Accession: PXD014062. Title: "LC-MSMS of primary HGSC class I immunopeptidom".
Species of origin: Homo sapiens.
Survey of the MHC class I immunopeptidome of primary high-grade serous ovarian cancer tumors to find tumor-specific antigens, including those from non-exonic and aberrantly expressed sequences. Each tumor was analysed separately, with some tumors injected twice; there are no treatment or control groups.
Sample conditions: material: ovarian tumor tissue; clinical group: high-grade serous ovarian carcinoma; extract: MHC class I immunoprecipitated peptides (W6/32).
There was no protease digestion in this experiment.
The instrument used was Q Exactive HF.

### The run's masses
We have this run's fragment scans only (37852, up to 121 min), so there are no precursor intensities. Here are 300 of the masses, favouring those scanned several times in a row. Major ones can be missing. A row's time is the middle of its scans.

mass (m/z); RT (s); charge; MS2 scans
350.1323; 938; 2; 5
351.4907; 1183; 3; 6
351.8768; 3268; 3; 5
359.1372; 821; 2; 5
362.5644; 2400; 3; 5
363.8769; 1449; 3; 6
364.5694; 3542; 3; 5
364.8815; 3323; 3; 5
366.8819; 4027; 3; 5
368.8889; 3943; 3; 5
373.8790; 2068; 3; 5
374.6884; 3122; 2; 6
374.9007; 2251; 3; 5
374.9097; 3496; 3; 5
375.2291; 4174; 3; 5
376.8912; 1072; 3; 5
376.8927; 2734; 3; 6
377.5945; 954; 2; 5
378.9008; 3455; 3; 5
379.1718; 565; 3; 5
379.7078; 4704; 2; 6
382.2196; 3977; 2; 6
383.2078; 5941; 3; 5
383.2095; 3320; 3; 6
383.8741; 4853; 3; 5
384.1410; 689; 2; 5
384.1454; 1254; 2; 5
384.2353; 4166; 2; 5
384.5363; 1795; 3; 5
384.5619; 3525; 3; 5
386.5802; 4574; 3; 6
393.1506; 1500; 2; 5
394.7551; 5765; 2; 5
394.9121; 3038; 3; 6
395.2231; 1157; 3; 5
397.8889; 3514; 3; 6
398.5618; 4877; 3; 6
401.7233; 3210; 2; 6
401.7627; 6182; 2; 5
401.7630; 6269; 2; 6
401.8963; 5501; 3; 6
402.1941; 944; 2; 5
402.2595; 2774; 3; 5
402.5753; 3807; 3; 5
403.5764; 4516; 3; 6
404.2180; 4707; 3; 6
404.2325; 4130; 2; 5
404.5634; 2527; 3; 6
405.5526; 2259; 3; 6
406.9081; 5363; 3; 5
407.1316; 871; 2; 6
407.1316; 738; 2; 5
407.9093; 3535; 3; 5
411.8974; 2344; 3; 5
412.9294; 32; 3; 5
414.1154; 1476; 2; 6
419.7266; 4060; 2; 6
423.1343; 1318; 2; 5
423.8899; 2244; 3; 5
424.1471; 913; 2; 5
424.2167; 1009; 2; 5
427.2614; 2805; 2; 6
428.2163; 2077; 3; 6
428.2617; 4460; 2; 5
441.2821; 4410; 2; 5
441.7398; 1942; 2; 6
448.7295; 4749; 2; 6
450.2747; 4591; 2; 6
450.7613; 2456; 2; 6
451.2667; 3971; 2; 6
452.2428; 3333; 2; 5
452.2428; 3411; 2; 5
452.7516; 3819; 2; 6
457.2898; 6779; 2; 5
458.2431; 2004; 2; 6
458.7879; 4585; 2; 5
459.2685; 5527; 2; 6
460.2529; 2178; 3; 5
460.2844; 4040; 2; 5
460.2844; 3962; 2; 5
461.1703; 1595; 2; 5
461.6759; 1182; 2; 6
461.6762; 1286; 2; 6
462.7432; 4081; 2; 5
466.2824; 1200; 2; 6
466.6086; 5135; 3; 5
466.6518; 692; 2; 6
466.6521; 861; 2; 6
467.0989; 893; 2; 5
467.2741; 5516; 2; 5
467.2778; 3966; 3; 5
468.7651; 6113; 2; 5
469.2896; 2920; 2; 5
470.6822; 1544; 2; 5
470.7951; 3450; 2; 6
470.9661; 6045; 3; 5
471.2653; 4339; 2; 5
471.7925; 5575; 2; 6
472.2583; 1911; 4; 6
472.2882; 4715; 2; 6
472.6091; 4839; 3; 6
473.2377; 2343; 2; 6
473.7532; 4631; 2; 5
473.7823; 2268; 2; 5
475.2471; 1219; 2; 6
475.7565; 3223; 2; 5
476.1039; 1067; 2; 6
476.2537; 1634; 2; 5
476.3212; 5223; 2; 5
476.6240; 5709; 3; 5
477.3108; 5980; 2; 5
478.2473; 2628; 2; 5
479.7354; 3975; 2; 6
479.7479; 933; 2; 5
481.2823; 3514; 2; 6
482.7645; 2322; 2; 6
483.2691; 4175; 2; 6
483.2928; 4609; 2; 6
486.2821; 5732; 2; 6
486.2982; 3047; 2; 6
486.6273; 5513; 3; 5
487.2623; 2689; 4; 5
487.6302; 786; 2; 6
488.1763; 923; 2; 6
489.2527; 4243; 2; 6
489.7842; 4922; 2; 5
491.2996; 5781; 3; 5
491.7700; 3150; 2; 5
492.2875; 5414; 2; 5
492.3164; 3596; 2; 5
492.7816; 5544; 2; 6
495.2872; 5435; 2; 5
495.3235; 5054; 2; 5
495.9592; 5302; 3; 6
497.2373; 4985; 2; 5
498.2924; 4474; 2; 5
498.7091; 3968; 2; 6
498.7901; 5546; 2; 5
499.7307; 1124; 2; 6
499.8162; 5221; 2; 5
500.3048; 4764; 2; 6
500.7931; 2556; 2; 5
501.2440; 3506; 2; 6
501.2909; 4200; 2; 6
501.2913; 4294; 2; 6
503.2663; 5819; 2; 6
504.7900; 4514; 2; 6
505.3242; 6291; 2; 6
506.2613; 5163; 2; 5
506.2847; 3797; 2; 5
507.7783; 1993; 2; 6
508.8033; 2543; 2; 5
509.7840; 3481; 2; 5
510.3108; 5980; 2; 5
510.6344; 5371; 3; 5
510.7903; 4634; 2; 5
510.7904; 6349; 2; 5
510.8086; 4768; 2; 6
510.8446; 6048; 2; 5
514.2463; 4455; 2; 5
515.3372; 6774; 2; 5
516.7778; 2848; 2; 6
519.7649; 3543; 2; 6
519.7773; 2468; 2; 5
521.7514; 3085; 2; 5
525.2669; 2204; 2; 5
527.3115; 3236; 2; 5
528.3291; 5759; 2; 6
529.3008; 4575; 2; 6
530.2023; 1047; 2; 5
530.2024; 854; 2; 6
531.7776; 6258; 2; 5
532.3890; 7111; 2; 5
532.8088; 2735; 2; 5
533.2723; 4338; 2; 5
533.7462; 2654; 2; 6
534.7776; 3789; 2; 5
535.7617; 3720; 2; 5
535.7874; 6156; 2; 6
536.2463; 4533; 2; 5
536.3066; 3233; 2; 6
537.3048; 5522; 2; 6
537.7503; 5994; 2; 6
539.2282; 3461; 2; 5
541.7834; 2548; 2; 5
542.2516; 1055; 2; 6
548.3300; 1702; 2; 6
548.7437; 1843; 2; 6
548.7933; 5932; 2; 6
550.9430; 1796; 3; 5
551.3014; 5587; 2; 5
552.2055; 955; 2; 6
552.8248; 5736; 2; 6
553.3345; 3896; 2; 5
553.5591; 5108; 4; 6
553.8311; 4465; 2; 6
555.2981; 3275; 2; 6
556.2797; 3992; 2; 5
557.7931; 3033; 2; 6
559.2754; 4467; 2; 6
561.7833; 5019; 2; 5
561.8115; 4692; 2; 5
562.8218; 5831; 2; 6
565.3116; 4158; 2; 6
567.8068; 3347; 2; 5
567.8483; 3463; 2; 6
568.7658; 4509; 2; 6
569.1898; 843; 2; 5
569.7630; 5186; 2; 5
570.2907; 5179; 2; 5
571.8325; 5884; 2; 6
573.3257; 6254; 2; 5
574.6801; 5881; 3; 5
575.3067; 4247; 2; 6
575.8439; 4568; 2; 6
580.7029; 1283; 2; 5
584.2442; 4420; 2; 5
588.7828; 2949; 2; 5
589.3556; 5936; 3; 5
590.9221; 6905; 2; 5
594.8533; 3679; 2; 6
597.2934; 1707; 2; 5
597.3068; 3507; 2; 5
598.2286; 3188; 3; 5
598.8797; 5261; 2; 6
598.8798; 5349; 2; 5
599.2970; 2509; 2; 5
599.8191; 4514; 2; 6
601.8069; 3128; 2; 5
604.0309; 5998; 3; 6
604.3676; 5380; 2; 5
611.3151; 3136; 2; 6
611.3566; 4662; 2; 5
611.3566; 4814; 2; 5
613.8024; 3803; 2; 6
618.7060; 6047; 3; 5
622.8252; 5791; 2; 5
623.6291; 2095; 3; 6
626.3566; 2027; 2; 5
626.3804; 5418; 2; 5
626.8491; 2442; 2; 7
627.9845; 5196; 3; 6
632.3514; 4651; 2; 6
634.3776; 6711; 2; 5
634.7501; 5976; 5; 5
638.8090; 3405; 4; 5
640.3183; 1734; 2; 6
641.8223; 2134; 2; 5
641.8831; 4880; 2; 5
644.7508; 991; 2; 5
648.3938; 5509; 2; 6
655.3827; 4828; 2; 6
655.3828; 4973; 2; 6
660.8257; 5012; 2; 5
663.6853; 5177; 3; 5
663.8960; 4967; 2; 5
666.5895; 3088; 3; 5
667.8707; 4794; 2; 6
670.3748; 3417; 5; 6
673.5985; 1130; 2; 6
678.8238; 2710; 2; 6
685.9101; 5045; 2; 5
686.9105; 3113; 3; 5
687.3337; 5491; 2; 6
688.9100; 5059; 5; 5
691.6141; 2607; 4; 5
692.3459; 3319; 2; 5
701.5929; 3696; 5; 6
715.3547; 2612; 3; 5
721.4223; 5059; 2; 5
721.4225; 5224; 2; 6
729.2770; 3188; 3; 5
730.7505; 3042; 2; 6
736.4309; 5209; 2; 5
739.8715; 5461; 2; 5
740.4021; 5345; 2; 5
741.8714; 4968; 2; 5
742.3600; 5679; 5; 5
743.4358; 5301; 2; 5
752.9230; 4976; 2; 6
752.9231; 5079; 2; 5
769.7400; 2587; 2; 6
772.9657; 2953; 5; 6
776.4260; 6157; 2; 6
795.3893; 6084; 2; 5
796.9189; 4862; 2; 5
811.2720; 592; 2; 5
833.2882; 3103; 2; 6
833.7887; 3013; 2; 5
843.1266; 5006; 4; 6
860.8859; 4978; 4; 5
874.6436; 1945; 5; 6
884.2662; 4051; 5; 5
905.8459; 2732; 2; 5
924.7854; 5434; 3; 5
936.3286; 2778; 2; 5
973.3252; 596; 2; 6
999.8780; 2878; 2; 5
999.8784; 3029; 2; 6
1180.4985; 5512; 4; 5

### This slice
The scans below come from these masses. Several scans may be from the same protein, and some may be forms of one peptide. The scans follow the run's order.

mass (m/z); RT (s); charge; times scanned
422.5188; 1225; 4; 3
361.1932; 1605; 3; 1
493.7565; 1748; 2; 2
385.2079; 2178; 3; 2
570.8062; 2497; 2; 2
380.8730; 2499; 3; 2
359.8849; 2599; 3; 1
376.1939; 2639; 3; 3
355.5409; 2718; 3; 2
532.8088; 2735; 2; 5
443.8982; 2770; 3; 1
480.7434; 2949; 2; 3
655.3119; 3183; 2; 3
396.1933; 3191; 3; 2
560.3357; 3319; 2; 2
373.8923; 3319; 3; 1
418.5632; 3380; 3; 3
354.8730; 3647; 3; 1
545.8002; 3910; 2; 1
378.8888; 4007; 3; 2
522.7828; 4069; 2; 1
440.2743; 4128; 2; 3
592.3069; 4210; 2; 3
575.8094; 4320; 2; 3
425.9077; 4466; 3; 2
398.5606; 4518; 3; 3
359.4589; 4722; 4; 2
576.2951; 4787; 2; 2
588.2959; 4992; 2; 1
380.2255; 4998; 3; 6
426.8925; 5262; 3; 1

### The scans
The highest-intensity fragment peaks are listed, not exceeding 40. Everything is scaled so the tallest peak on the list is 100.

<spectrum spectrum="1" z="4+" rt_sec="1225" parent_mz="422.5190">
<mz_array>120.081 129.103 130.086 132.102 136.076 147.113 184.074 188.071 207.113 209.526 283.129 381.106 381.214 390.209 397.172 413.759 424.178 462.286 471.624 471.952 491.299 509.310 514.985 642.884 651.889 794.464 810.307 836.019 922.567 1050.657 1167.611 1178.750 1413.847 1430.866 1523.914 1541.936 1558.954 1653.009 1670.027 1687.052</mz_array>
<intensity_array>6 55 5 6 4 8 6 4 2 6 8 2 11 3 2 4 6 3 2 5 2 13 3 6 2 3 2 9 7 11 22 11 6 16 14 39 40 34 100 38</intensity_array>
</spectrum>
Interpretation: KKKKRFSFKKSFK
Probability: 0.98
Source protein: Myristoylated alanine-rich C-kinase substrate (MARCKS, P29966)
What each peak is: 147.113 = y1 | 381.214 = y3 | 509.310 = y4 | 651.889 = y10++ | 1430.866 = y11 | 1558.954 = y12 | 129.103 = b2++ | 1050.657 = b8 | 1178.750 = b9 | 130.086 = y1-NH3 | 491.299 = y4-H2O | 642.884 = y10-H2O++ | 1413.847 = y11-NH3 | 1541.936 = y12-NH3 | 1523.914 = b12-NH3 | 1687.052 = p | 120.081 = imm F

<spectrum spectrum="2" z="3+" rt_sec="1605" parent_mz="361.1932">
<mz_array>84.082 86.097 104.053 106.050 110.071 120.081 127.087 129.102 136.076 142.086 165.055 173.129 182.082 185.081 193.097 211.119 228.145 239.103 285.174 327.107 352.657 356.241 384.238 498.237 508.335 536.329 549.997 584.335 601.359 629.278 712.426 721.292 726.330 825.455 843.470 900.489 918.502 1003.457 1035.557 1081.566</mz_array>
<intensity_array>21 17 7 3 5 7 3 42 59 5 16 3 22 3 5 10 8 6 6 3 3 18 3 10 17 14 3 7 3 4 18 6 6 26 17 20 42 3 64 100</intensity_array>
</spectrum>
Interpretation: ARKPMKMGY
Probability: 0.99
Source protein: Distal membrane-arm assembly complex protein 1 (DMAC1, Q96GE9)
What each peak is: 182.082 = y1 | 239.103 = y2 | 498.237 = y4 | 629.278 = y5 | 726.330 = y6 | 228.145 = b2 | 356.241 = b3 | 584.335 = b5 | 712.426 = b6 | 843.470 = b7 | 900.489 = b8 | 211.119 = b2-NH3 | 825.455 = b7-H2O | 1081.566 = p | 84.082 = imm K-NH3 | 104.053 = imm M | 136.076 = imm Y

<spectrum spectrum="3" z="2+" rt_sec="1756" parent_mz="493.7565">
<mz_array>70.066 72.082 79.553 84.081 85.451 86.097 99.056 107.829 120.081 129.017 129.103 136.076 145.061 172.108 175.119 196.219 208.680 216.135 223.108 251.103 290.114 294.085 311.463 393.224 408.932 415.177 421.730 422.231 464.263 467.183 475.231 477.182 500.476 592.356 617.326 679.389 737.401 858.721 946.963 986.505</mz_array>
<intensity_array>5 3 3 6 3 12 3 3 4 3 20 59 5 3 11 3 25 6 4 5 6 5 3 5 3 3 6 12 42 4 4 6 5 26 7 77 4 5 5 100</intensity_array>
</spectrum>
Interpretation: GSYSKAFAR
Probability: 0.99
Source protein: RNA polymerase II-associated protein 3 (RPAP3, Q9H6T3)
What each peak is: 175.119 = y1 | 393.224 = y3 | 464.263 = y4 | 592.356 = y5 | 679.389 = y6 | 421.730 = y7++ | 145.061 = b2 | 290.114 = b3-H2O | 986.505 = p | 216.135 = int(SK) | 223.108 = int(SY-CO) | 251.103 = int(SY) | 84.081 = imm K-NH3 | 120.081 = imm F | 136.076 = imm Y

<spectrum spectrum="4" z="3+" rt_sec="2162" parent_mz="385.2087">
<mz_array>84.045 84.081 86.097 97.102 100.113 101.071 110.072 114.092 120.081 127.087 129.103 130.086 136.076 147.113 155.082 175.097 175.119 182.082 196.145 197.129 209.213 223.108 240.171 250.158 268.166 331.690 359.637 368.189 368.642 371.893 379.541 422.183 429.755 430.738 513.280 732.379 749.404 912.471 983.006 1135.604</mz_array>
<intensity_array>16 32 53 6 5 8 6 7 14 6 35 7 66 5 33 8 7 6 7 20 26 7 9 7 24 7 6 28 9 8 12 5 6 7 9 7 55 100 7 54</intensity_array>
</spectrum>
Interpretation: QLYSYPARR
Probability: 0.99
Source protein: Zinc finger protein ubi-d4 (DPF2, Q92785)
What each peak is: 175.119 = y1 | 250.158 = y4++ | 331.690 = y5++ | 749.404 = y6 | 912.471 = y7 | 513.280 = y8++ | 732.379 = y6-NH3 | 101.071 = a1 | 84.045 = imm Q-NH3 | 86.097 = imm L/I | 136.076 = imm Y

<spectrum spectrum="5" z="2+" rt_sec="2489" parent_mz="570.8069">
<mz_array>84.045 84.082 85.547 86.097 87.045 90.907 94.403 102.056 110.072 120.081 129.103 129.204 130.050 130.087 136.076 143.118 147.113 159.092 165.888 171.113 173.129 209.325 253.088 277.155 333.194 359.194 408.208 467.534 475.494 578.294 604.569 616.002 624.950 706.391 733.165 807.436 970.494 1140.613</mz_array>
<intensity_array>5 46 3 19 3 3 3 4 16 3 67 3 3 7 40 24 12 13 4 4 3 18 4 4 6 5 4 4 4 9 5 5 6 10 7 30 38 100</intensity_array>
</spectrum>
Interpretation: GLYTKGSTWK
Probability: 0.99
Source protein: Nicotinamide/nicotinic acid mononucleotide adenylyltransferase 3 (NMNAT3, Q96T66)
What each peak is: 147.113 = y1 | 333.194 = y2 | 578.294 = y5 | 706.391 = y6 | 807.436 = y7 | 970.494 = y8 | 171.113 = b2 | 129.103 = y1-H2O | 130.087 = y1-NH3 | 143.118 = a2 | 1140.613 = p | 84.082 = imm K-NH3 | 86.097 = imm L/I | 136.076 = imm Y | 159.092 = imm W

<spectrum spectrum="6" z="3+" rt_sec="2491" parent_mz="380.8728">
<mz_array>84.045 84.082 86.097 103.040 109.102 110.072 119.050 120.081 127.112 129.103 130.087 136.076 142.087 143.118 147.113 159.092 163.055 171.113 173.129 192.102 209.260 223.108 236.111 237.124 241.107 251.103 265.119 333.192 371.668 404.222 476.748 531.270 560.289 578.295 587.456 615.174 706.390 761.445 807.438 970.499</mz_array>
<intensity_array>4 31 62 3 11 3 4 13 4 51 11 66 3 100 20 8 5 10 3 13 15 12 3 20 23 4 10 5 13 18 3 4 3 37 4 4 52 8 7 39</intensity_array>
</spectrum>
Same neutral mass as scan 5, at another charge and at about the same time. Recurring here: scan 5's b2, y1, y2, y5, y6, y7 and y8.
Interpretation: GLYTKGSTWK
Probability: 0.99
Source protein: Nicotinamide/nicotinic acid mononucleotide adenylyltransferase 3 (NMNAT3, Q96T66)
What each peak is: 147.113 = y1 | 333.192 = y2 | 578.295 = y5 | 706.390 = y6 | 807.438 = y7 | 404.222 = y7++ | 970.499 = y8 | 171.113 = b2 | 129.103 = y1-H2O | 130.087 = y1-NH3 | 560.289 = y5-H2O | 476.748 = y8-H2O++ | 143.118 = a2 | 237.124 = int(YT-CO) | 265.119 = int(YT) | 84.082 = imm K-NH3 | 86.097 = imm L/I | 136.076 = imm Y | 159.092 = imm W

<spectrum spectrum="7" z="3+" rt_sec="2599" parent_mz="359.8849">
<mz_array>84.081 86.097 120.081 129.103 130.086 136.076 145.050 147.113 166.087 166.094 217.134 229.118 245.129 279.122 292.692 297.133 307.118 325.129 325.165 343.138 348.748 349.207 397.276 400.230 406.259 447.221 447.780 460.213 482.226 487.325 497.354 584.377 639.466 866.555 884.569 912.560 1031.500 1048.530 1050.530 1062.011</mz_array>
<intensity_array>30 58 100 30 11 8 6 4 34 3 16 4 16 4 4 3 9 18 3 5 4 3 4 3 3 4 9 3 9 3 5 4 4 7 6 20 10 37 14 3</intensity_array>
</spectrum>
Interpretation: KRKIIGDTF
Probability: 0.98
Source protein: GMP synthase [glutamine-hydrolyzing] (GMPS, P49915)
What each peak is: 166.087 = y1 | 639.466 = b5 | 348.748 = b6++ | 406.259 = b7++ | 912.560 = b8 | 447.780 = b8-H2O++ | 884.569 = a8 | 84.081 = imm K-NH3 | 86.097 = imm L/I | 120.081 = imm F

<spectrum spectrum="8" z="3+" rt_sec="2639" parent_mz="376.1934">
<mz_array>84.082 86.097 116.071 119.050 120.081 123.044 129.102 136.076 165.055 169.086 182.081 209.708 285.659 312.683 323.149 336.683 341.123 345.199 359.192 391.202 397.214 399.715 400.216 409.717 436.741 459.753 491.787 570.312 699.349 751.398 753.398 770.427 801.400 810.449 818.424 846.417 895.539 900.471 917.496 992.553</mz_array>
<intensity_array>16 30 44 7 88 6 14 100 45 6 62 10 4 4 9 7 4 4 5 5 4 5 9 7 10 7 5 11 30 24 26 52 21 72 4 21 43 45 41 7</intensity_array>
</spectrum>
Interpretation: GRNKNEVFY
Probability: 0.99
Source protein: F-box only protein 3 (FBXO3, Q9UK99)
What each peak is: 182.081 = y1 | 570.312 = b5 | 285.659 = b5++ | 699.349 = b6 | 399.715 = b7++ | 391.202 = b7-NH3++ | 84.082 = imm K-NH3 | 120.081 = imm F | 136.076 = imm Y

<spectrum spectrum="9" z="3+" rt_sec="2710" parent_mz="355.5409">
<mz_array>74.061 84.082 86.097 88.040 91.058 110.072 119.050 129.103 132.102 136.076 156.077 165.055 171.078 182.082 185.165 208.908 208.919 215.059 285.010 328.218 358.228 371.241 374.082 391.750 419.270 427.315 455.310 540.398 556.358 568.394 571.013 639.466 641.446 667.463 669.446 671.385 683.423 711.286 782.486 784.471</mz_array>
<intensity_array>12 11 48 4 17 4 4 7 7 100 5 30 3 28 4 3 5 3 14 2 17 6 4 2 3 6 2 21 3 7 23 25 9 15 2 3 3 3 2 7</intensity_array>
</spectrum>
Interpretation: GRKIIVDTY
Probability: 0.99
Source protein: S-adenosylmethionine synthase isoform type-2 (MAT2A, P31153) (or a close relative)
What each peak is: 182.082 = y1 | 455.310 = b4 | 568.394 = b5 | 667.463 = b6 | 782.486 = b7 | 391.750 = b7++ | 427.315 = a4 | 540.398 = a5 | 639.466 = a6 | 74.061 = imm T | 84.082 = imm K-NH3 | 86.097 = imm L/I | 88.040 = imm D | 136.076 = imm Y

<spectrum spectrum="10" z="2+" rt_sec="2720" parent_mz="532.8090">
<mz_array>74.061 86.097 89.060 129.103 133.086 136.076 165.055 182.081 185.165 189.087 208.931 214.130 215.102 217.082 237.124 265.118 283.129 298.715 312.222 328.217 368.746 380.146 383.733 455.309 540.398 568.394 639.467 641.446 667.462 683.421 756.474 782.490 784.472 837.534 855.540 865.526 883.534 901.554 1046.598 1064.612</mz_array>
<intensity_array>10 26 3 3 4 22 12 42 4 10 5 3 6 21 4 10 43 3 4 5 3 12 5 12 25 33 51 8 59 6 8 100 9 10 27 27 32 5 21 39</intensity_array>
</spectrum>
Same neutral mass as scan 9, in a different charge state and at about the same time. The peaks in common include scan 9's b4, b5, b6, b7 and y1.
Interpretation: GRKIIVDTY
Probability: 0.99
Source protein: S-adenosylmethionine synthase isoform type-2 (MAT2A, P31153) (or a close relative)
What each peak is: 182.081 = y1 | 283.129 = y2 | 214.130 = b2 | 455.309 = b4 | 568.394 = b5 | 667.462 = b6 | 782.490 = b7 | 883.534 = b8 | 265.118 = y2-H2O | 380.146 = y3-H2O | 865.526 = b8-H2O | 540.398 = a5 | 639.467 = a6 | 855.540 = a8 | 1064.612 = p | 189.087 = int(DT-CO) | 215.102 = int(VD) | 217.082 = int(DT) | 74.061 = imm T | 86.097 = imm L/I | 136.076 = imm Y

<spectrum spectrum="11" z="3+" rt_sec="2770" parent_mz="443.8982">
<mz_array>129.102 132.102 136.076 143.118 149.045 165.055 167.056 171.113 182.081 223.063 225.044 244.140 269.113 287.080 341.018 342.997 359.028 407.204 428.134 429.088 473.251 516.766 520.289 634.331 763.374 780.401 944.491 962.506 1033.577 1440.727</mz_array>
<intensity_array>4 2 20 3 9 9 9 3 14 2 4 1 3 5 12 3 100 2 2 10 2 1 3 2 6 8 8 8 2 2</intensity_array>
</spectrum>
Interpretation: SRYLNEKAVSY
Probability: 0.99
Source protein: Phosphatidylinositol-binding clathrin assembly protein (PICALM, Q13492)
What each peak is: 182.081 = y1 | 269.113 = y2 | 244.140 = b2 | 407.204 = b3 | 520.289 = b4 | 634.331 = b5 | 763.374 = b6 | 962.506 = b8 | 944.491 = b8-H2O | 136.076 = imm Y

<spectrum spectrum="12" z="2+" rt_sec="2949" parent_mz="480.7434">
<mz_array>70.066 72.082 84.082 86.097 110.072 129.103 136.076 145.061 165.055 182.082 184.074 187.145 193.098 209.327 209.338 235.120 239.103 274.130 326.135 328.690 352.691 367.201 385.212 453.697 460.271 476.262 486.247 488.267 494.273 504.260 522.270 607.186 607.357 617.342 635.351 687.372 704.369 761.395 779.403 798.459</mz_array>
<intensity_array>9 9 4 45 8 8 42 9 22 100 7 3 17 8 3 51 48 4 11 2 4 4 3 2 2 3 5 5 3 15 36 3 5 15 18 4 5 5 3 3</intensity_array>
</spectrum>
Interpretation: HPTSVISGY
Probability: 0.99
Source protein: T-complex protein 1 subunit alpha (TCP1, P17987)
What each peak is: 182.082 = y1 | 239.103 = y2 | 326.135 = y3 | 235.120 = b2 | 522.270 = b5 | 635.351 = b6 | 779.403 = b8 | 504.260 = b5-H2O | 617.342 = b6-H2O | 704.369 = b7-H2O | 352.691 = b7-H2O++ | 761.395 = b8-H2O | 494.273 = a5 | 607.357 = a6 | 145.061 = int(SG) | 385.212 = int(PTSV) | 70.066 = imm P | 72.082 = imm V | 86.097 = imm L/I | 110.072 = imm H | 136.076 = imm Y

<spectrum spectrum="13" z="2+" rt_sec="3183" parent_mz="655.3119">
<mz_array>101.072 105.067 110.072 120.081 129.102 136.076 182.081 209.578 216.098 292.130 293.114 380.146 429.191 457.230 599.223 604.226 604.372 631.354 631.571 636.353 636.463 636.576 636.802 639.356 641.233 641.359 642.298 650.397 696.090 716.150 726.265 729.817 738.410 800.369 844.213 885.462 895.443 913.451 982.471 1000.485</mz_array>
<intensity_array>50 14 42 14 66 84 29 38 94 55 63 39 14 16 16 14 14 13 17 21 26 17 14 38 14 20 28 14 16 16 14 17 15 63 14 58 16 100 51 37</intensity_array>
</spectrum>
Interpretation: YQHGGVTGLSQY
Probability: 0.99
Source protein: Regulator of nonsense transcripts 1 (UPF1, Q92900)
What each peak is: 182.081 = y1 | 292.130 = b2 | 429.191 = b3 | 642.298 = b6 | 800.369 = b8 | 913.451 = b9 | 457.230 = b9++ | 1000.485 = b10 | 293.114 = y2-NH3 | 380.146 = y3-NH3 | 895.443 = b9-H2O | 982.471 = b10-H2O | 885.462 = a9 | 216.098 = int(SQ) | 101.072 = imm Q | 110.072 = imm H | 136.076 = imm Y

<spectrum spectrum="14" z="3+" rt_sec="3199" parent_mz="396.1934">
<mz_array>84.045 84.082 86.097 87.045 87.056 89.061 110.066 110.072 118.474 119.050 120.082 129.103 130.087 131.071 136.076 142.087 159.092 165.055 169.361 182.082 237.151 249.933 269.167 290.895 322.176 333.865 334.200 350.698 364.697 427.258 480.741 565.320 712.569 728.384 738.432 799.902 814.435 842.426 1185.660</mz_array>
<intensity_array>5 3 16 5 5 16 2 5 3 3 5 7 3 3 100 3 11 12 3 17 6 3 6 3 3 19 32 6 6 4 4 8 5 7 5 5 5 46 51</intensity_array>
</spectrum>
Interpretation: HRTGLYNYY
Probability: 0.98
Source protein: Serpin H1 (SERPINH1, P50454)
What each peak is: 182.082 = y1 | 565.320 = b5 | 728.384 = b6 | 364.697 = b6++ | 842.426 = b7 | 814.435 = a7 | 86.097 = imm L/I | 87.056 = imm N | 110.072 = imm H | 136.076 = imm Y

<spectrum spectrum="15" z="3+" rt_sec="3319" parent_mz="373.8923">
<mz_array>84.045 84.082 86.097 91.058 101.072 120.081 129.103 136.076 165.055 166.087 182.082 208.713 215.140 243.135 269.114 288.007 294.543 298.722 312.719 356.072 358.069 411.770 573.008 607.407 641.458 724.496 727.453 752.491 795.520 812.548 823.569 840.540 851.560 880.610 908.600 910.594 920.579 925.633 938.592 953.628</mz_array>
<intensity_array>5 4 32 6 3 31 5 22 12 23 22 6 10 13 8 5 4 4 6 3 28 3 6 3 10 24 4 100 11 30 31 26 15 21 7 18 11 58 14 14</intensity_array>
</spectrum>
Interpretation: RRVLVQVSY
Probability: 0.99
Source protein: S-adenosylmethionine synthase isoform type-2 (MAT2A, P31153) (or a close relative)
What each peak is: 182.082 = y1 | 269.114 = y2 | 312.719 = b5++ | 752.491 = b6 | 851.560 = b7 | 938.592 = b8 | 607.407 = b5-NH3 | 920.579 = b8-H2O | 724.496 = a6 | 823.569 = a7 | 910.594 = a8 | 84.045 = imm Q-NH3 | 86.097 = imm L/I | 101.072 = imm Q | 136.076 = imm Y

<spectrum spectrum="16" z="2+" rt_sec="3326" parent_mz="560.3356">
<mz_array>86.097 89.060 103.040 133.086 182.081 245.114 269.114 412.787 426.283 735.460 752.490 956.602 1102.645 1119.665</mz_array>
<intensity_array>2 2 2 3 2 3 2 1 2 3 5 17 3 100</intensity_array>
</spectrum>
Interpretation: RRVLVQVSY
Probability: 0.45
Lower-ranked matches: RLRVLNVSY 0.40
Source protein: S-adenosylmethionine synthase isoform type-2 (MAT2A, P31153) (or a close relative), if the peptide is right
What each peak is for the leading candidate: 182.081 = y1 | 269.114 = y2 | 752.490 = b6 | 426.283 = b7++ | 735.460 = b6-NH3 | 1119.665 = p | 86.097 = imm L/I

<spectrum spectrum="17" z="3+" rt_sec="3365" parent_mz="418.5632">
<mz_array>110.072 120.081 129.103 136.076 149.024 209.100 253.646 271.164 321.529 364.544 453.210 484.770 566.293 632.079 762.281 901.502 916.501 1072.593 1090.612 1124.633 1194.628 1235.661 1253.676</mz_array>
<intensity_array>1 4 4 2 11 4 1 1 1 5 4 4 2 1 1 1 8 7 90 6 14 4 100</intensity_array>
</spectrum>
Interpretation: ERVRFLDRY
Probability: 0.90
Source protein: HLA class II histocompatibility antigen, DRB1 beta chain (HLA-DRB1, P01911)
What each peak is: 453.210 = y3 | 566.293 = y4 | 484.770 = y7++ | 1124.633 = y8 | 271.164 = b4++ | 916.501 = b7 | 1072.593 = b8 | 1253.676 = p | 120.081 = imm F | 136.076 = imm Y

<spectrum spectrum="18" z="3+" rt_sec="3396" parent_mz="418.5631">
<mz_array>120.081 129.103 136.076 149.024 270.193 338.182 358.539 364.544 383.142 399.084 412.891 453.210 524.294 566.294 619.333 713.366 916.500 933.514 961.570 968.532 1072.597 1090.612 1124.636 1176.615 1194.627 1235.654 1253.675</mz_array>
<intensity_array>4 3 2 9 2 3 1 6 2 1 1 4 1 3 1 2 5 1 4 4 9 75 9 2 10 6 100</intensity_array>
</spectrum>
Same precursor as scan 17. Shared peaks include that scan's b7, b8, y3, y4 and y8.
Interpretation: ERVRFLDRY
Probability: 0.99
Source protein: HLA class II histocompatibility antigen, DRB1 beta chain (HLA-DRB1, P01911)
What each peak is: 338.182 = y2 | 453.210 = y3 | 566.294 = y4 | 713.366 = y5 | 968.532 = y7 | 1124.636 = y8 | 916.500 = b7 | 1072.597 = b8 | 524.294 = b4-NH3 | 412.891 = p-NH3+++ | 1253.675 = p | 120.081 = imm F | 136.076 = imm Y

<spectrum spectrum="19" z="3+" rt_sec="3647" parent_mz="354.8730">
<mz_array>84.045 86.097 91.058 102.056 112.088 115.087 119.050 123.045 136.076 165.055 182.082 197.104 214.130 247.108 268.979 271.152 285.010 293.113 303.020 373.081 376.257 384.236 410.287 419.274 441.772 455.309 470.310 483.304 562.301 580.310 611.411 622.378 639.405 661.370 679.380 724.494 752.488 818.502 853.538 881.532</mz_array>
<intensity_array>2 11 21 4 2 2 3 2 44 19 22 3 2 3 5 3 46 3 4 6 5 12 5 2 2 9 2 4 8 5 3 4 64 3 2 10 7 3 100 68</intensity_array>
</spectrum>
Interpretation: GRGLVRLEY
Probability: 0.99
Source protein: DNA repair nuclease/redox regulator APEX1 (APEX1, P27695)
What each peak is: 182.082 = y1 | 580.310 = y4 | 679.380 = y5 | 214.130 = b2 | 271.152 = b3 | 384.236 = b4 | 483.304 = b5 | 639.405 = b6 | 752.488 = b7 | 881.532 = b8 | 293.113 = y2-H2O | 562.301 = y4-H2O | 661.370 = y5-H2O | 197.104 = b2-NH3 | 622.378 = b6-NH3 | 455.309 = a5 | 611.411 = a6 | 724.494 = a7 | 853.538 = a8 | 84.045 = imm E-H2O | 86.097 = imm L/I | 102.056 = imm E | 112.088 = imm R-NH3 | 136.076 = imm Y

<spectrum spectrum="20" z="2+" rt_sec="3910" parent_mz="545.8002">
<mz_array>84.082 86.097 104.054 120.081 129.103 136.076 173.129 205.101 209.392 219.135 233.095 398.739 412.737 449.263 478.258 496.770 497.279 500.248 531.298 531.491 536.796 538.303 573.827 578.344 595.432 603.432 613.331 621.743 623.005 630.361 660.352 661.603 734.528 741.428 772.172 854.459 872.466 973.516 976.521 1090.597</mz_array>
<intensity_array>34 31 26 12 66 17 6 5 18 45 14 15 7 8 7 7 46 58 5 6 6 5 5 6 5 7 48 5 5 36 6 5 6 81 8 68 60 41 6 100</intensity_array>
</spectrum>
Interpretation: RLDDLKMTV
Probability: 0.99
Source protein: Laminin subunit gamma-2 (LAMC2, Q13753)
What each peak is: 219.135 = y2 | 500.248 = b4 | 613.331 = b5 | 741.428 = b6 | 872.466 = b7 | 973.516 = b8 | 854.459 = b7-H2O | 478.258 = b8-H2O++ | 536.796 = p-H2O++ | 1090.597 = p | 205.101 = int(MT-CO) | 233.095 = int(MT) | 84.082 = imm K-NH3 | 86.097 = imm L/I | 104.054 = imm M

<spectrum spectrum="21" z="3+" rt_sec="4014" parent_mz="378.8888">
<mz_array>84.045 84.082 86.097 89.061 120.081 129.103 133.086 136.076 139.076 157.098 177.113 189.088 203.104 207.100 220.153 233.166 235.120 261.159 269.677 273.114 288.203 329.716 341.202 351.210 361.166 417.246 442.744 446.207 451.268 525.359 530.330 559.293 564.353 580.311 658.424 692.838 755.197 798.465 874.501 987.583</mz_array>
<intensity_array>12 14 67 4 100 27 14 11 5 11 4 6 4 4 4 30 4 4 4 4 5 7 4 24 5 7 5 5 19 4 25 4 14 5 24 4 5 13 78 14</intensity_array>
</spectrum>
Interpretation: FLSEKLERI
Probability: 0.99
Source protein: Selenoprotein F (SELENOF, O60613)
What each peak is: 288.203 = y2 | 417.246 = y3 | 530.330 = y4 | 658.424 = y5 | 329.716 = y5++ | 874.501 = y7 | 987.583 = y8 | 261.159 = b2 | 233.166 = a2 | 84.045 = imm E-H2O | 84.082 = imm K-NH3 | 86.097 = imm L/I | 120.081 = imm F

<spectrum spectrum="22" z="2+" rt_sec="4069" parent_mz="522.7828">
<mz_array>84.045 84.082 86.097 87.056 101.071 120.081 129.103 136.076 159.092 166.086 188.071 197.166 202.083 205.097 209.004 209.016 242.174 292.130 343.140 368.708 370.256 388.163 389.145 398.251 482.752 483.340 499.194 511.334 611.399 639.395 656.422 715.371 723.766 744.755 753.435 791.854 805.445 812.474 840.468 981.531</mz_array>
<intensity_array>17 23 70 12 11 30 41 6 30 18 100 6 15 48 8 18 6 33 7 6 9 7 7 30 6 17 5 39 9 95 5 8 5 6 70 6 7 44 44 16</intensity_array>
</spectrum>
Interpretation: GRAILQNSW
Probability: 0.99
Source protein: Pseudouridylate synthase 7 homolog (PUS7, Q96PZ0)
What each peak is: 205.097 = y1 | 292.130 = y2 | 398.251 = b4 | 511.334 = b5 | 639.395 = b6 | 753.435 = b7 | 840.468 = b8 | 388.163 = y3-H2O | 389.145 = y3-NH3 | 368.708 = b7-NH3++ | 370.256 = a4 | 483.340 = a5 | 611.399 = a6 | 812.474 = a8 | 202.083 = int(NS) | 84.045 = imm Q-NH3 | 86.097 = imm L/I | 87.056 = imm N | 101.071 = imm Q | 159.092 = imm W

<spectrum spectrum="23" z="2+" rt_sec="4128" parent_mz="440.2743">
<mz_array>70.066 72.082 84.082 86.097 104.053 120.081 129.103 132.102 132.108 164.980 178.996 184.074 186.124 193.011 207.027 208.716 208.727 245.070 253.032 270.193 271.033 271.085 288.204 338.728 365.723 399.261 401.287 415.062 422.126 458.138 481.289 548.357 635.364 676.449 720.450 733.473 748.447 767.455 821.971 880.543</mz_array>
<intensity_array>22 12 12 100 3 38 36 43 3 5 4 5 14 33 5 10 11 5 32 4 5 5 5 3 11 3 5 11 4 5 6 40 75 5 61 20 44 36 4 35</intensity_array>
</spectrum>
Interpretation: LRGPGPGLL
Probability: 0.70
Source protein: Fibronectin (FN1, P02751), if the peptide is right
What each peak is: 132.102 = y1 | 399.261 = y4 | 270.193 = b2 | 481.289 = b5 | 635.364 = b7 | 748.447 = b8 | 365.723 = b8-H2O++ | 720.450 = a8 | 70.066 = imm P | 86.097 = imm L/I

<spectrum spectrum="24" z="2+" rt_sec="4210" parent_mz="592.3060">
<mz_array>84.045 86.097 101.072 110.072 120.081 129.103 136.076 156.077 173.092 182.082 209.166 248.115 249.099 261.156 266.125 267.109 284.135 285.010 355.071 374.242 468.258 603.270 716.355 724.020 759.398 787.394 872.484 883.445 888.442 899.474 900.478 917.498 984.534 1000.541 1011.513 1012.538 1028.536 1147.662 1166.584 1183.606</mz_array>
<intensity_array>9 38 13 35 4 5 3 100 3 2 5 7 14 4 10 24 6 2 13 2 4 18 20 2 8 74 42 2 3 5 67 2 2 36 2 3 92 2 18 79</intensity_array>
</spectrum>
Interpretation: RMWEIAIQH
Probability: 0.99
Source protein: Serine/threonine-protein kinase D1 (PRKD1, Q15139)
What each peak is: 156.077 = y1 | 284.135 = y2 | 468.258 = y4 | 603.270 = b4 | 716.355 = b5 | 787.394 = b6 | 900.478 = b7 | 1028.536 = b8 | 266.125 = y2-H2O | 267.109 = y2-NH3 | 883.445 = b7-NH3 | 1011.513 = b8-NH3 | 759.398 = a6 | 872.484 = a7 | 1000.541 = a8 | 1183.606 = p | 84.045 = imm E-H2O | 86.097 = imm L/I | 101.072 = imm Q | 110.072 = imm H

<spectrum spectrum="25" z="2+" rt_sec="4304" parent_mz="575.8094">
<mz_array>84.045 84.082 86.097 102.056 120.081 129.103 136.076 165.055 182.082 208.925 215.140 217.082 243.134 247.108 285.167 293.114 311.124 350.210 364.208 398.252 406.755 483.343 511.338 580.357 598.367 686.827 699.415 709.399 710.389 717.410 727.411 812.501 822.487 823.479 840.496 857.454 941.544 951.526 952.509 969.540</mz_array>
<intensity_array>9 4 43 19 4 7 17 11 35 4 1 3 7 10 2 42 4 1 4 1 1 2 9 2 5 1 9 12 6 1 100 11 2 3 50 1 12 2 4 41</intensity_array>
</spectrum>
Interpretation: QRLISEIEY
Probability: 0.99
Source protein: Palladin (PALLD, Q8WX93)
What each peak is: 182.082 = y1 | 311.124 = y2 | 285.167 = b2 | 398.252 = b3 | 511.338 = b4 | 598.367 = b5 | 727.411 = b6 | 364.208 = b6++ | 840.496 = b7 | 969.540 = b8 | 293.114 = y2-H2O | 580.357 = b5-H2O | 709.399 = b6-H2O | 710.389 = b6-NH3 | 822.487 = b7-H2O | 951.526 = b8-H2O | 952.509 = b8-NH3 | 483.343 = a4 | 699.415 = a6 | 812.501 = a7 | 941.544 = a8 | 215.140 = int(EI-CO) | 217.082 = int(SE) | 243.134 = int(EI) | 84.045 = imm E-H2O | 86.097 = imm L/I | 102.056 = imm E | 136.076 = imm Y

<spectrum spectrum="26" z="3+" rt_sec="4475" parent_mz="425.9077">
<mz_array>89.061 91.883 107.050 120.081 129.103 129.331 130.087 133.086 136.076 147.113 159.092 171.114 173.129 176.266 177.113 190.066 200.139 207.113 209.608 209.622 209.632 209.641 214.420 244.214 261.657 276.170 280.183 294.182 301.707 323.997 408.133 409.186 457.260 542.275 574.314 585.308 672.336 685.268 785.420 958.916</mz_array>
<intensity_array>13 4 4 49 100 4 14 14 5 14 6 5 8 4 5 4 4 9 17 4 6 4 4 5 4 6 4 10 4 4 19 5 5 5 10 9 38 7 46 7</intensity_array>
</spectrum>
Interpretation: KSFKLSGFSFK
Probability: 0.99
Source protein: Myristoylated alanine-rich C-kinase substrate (MARCKS, P29966)
What each peak is: 147.113 = y1 | 294.182 = y2 | 585.308 = y5 | 672.336 = y6 | 785.420 = y7 | 457.260 = y8++ | 574.314 = y10++ | 129.103 = y1-H2O | 130.087 = y1-NH3 | 276.170 = y2-H2O | 120.081 = imm F

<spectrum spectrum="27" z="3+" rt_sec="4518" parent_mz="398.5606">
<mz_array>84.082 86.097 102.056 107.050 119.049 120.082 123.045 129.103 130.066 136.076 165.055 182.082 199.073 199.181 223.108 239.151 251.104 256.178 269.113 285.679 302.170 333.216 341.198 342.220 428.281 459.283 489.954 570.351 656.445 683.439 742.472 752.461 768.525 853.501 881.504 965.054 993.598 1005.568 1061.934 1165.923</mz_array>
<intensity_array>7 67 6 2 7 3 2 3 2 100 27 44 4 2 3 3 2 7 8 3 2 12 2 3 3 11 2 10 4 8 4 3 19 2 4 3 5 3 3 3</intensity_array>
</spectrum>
Interpretation: VRWKIIESY
Probability: 0.99
Source protein: Macrophage colony-stimulating factor 1 receptor (CSF1R, P07333)
What each peak is: 182.082 = y1 | 269.113 = y2 | 256.178 = b2 | 570.351 = b4 | 285.679 = b4++ | 683.439 = b5 | 342.220 = b5++ | 251.104 = y2-H2O | 239.151 = b2-NH3 | 333.216 = b5-H2O++ | 84.082 = imm K-NH3 | 86.097 = imm L/I | 102.056 = imm E | 136.076 = imm Y

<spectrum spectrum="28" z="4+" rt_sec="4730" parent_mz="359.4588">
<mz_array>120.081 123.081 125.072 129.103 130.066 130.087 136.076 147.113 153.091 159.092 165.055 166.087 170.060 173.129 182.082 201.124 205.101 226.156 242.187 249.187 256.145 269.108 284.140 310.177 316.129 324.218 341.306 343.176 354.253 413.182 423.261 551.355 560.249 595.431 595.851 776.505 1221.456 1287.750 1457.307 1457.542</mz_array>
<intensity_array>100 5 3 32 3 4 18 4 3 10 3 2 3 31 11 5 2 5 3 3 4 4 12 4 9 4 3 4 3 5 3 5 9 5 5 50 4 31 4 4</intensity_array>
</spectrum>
Interpretation: FPWEVPKKLKY
Probability: 0.99
Source protein: S-adenosylmethionine synthase isoform type-2 (MAT2A, P31153)
What each peak is: 182.082 = y1 | 310.177 = y2 | 423.261 = y3 | 551.355 = y4 | 776.505 = y6 | 595.851 = y9++ | 1287.750 = y10 | 560.249 = b4 | 226.156 = int(PK) | 242.187 = int(KL) | 256.145 = int(PW-CO) | 284.140 = int(PW) | 316.129 = int(WE) | 354.253 = int(PKK) | 413.182 = int(PWE) | 595.431 = int(PKKLK) | 120.081 = imm F | 136.076 = imm Y | 159.092 = imm W

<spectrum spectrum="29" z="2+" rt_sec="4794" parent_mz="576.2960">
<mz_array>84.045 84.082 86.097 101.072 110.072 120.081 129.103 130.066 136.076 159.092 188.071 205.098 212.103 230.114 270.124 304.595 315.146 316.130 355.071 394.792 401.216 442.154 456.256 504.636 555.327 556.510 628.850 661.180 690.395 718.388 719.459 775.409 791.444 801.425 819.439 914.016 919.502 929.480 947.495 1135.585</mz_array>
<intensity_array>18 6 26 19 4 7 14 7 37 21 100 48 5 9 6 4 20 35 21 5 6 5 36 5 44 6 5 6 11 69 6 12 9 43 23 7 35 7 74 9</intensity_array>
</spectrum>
Interpretation: ARLDVYTQW
Probability: 0.99
Source protein: Palladin (PALLD, Q8WX93)
What each peak is: 205.098 = y1 | 456.256 = b4 | 555.327 = b5 | 718.388 = b6 | 819.439 = b7 | 947.495 = b8 | 315.146 = y2-H2O | 316.130 = y2-NH3 | 801.425 = b7-H2O | 401.216 = b7-H2O++ | 929.480 = b8-H2O | 690.395 = a6 | 791.444 = a7 | 919.502 = a8 | 212.103 = int(TQ-H2O) | 230.114 = int(TQ) | 84.045 = imm Q-NH3 | 86.097 = imm L/I | 101.072 = imm Q | 136.076 = imm Y | 159.092 = imm W

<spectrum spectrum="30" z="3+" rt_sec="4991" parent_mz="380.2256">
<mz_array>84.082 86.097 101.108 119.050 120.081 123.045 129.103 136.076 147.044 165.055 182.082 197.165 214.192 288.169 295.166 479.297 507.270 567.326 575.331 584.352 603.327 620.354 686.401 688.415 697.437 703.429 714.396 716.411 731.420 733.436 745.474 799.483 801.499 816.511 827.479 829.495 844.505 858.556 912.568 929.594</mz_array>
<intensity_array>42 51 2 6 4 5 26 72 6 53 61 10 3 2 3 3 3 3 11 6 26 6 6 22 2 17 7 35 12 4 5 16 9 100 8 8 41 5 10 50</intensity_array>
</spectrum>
Interpretation: ARDFILKLY
Probability: 0.90
Lower-ranked matches: KIADRFLLY 0.05
Source protein: Guanine nucleotide-binding protein subunit alpha-14 (GNA14, O95837)
What each peak is for the leading candidate: 182.082 = y1 | 295.166 = y2 | 603.327 = b5 | 716.411 = b6 | 844.505 = b7 | 479.297 = b8++ | 827.479 = b7-NH3 | 575.331 = a5 | 688.415 = a6 | 816.511 = a7 | 84.082 = imm K-NH3 | 86.097 = imm L/I | 101.108 = imm K | 120.081 = imm F | 136.076 = imm Y

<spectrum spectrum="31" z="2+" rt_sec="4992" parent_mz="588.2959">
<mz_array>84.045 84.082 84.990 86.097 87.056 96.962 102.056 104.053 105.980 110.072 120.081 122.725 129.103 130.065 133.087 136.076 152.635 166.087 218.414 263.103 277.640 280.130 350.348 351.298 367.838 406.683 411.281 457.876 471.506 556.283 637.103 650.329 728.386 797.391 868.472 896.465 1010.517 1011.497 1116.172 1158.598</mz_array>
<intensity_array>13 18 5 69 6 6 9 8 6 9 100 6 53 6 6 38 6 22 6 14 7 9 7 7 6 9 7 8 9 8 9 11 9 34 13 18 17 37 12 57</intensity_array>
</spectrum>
Interpretation: TRYQTFVNF
Probability: 0.99
Source protein: Tripartite motif-containing protein 5 (TRIM5, Q9C035)
What each peak is: 166.087 = y1 | 280.130 = y2 | 650.329 = b5 | 797.391 = b6 | 896.465 = b7 | 1010.517 = b8 | 263.103 = y2-NH3 | 868.472 = a7 | 84.045 = imm Q-NH3 | 87.056 = imm N | 120.081 = imm F | 136.076 = imm Y

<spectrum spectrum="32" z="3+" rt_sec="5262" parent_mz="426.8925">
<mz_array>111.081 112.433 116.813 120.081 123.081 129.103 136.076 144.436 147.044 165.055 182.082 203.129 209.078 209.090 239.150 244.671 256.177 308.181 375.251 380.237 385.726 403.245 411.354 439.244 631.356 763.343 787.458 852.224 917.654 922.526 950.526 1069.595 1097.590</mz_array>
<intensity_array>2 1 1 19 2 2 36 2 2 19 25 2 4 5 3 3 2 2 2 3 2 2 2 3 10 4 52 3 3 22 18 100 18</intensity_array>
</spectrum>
Interpretation: VRFLDRYFY
Probability: 0.99
Source protein: HLA class II histocompatibility antigen, DRB1 beta chain (HLA-DRB1, P01911)
What each peak is: 182.082 = y1 | 763.343 = y5 | 256.177 = b2 | 403.245 = b3 | 631.356 = b5 | 787.458 = b6 | 950.526 = b7 | 1097.590 = b8 | 239.150 = b2-NH3 | 375.251 = a3 | 922.526 = a7 | 1069.595 = a8 | 120.081 = imm F | 136.076 = imm Y

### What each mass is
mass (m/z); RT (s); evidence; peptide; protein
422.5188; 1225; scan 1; KKKKRFSFKKSFK; MARCKS
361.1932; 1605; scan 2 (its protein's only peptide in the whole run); ARKPMKMGY; DMAC1 (rests on one peptide)
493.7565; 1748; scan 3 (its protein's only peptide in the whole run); GSYSKAFAR; RPAP3 (rests on one peptide)
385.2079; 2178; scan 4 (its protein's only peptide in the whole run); QLYSYPARR; DPF2 (rests on one peptide)
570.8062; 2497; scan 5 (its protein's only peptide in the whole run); GLYTKGSTWK; NMNAT3 (rests on one peptide)
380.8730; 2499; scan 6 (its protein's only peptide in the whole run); GLYTKGSTWK; NMNAT3 (rests on one peptide)
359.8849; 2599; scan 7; KRKIIGDTF; GMPS
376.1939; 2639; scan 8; GRNKNEVFY; FBXO3
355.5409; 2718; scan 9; GRKIIVDTY; MAT2A (or a close relative)
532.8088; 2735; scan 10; GRKIIVDTY; MAT2A (or a close relative)
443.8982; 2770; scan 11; SRYLNEKAVSY; PICALM
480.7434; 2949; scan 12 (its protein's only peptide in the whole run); HPTSVISGY; TCP1 (rests on one peptide)
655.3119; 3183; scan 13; YQHGGVTGLSQY; UPF1
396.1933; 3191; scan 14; HRTGLYNYY; SERPINH1
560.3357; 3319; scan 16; RRVLVQVSY (only a guess); MAT2A (or a close relative), if the peptide is right
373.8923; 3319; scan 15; RRVLVQVSY; MAT2A (or a close relative)
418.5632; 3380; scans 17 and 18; ERVRFLDRY; HLA-DRB1
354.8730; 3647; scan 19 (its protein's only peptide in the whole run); GRGLVRLEY; APEX1 (rests on one peptide)
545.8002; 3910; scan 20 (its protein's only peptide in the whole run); RLDDLKMTV; LAMC2 (rests on one peptide)
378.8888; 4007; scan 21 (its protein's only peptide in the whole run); FLSEKLERI; SELENOF (rests on one peptide)
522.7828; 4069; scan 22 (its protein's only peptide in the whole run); GRAILQNSW; PUS7 (rests on one peptide)
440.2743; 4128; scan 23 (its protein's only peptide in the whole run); LRGPGPGLL (uncertain); FN1, if the peptide is right (rests on one peptide)
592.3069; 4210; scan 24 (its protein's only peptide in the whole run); RMWEIAIQH; PRKD1 (rests on one peptide)
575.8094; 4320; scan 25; QRLISEIEY; PALLD
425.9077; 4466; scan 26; KSFKLSGFSFK; MARCKS
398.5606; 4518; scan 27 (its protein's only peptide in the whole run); VRWKIIESY; CSF1R (rests on one peptide)
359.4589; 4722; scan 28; FPWEVPKKLKY; MAT2A
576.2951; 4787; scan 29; ARLDVYTQW; PALLD
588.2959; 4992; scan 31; TRYQTFVNF; TRIM5
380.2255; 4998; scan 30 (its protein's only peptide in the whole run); ARDFILKLY; GNA14 (rests on one peptide)
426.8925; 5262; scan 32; VRFLDRYFY; HLA-DRB1

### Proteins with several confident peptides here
- Scans 1 and 26: 2 peptides of Myristoylated alanine-rich C-kinase substrate (MARCKS, P29966). These scans cover residues 153-172 of its 332 residues.
- Scans 9, 10, 15 and 28: 3 peptides of S-adenosylmethionine synthase isoform type-2 (MAT2A, P31153). These scans cover residues 263-271, 312-320 and 385-395 of its 395 residues. 2 of the peptides could also come from a close relative. Scan 16 may belong here too.
- Scans 17, 18 and 32: 2 peptides of HLA class II histocompatibility antigen, DRB1 beta chain (HLA-DRB1, P01911). These scans cover residues 51-61 of its 266 residues.
- Scans 25 and 29: 2 peptides of Palladin (PALLD, Q8WX93). These scans cover residues 966-974 and 1321-1329 of its 1383 residues.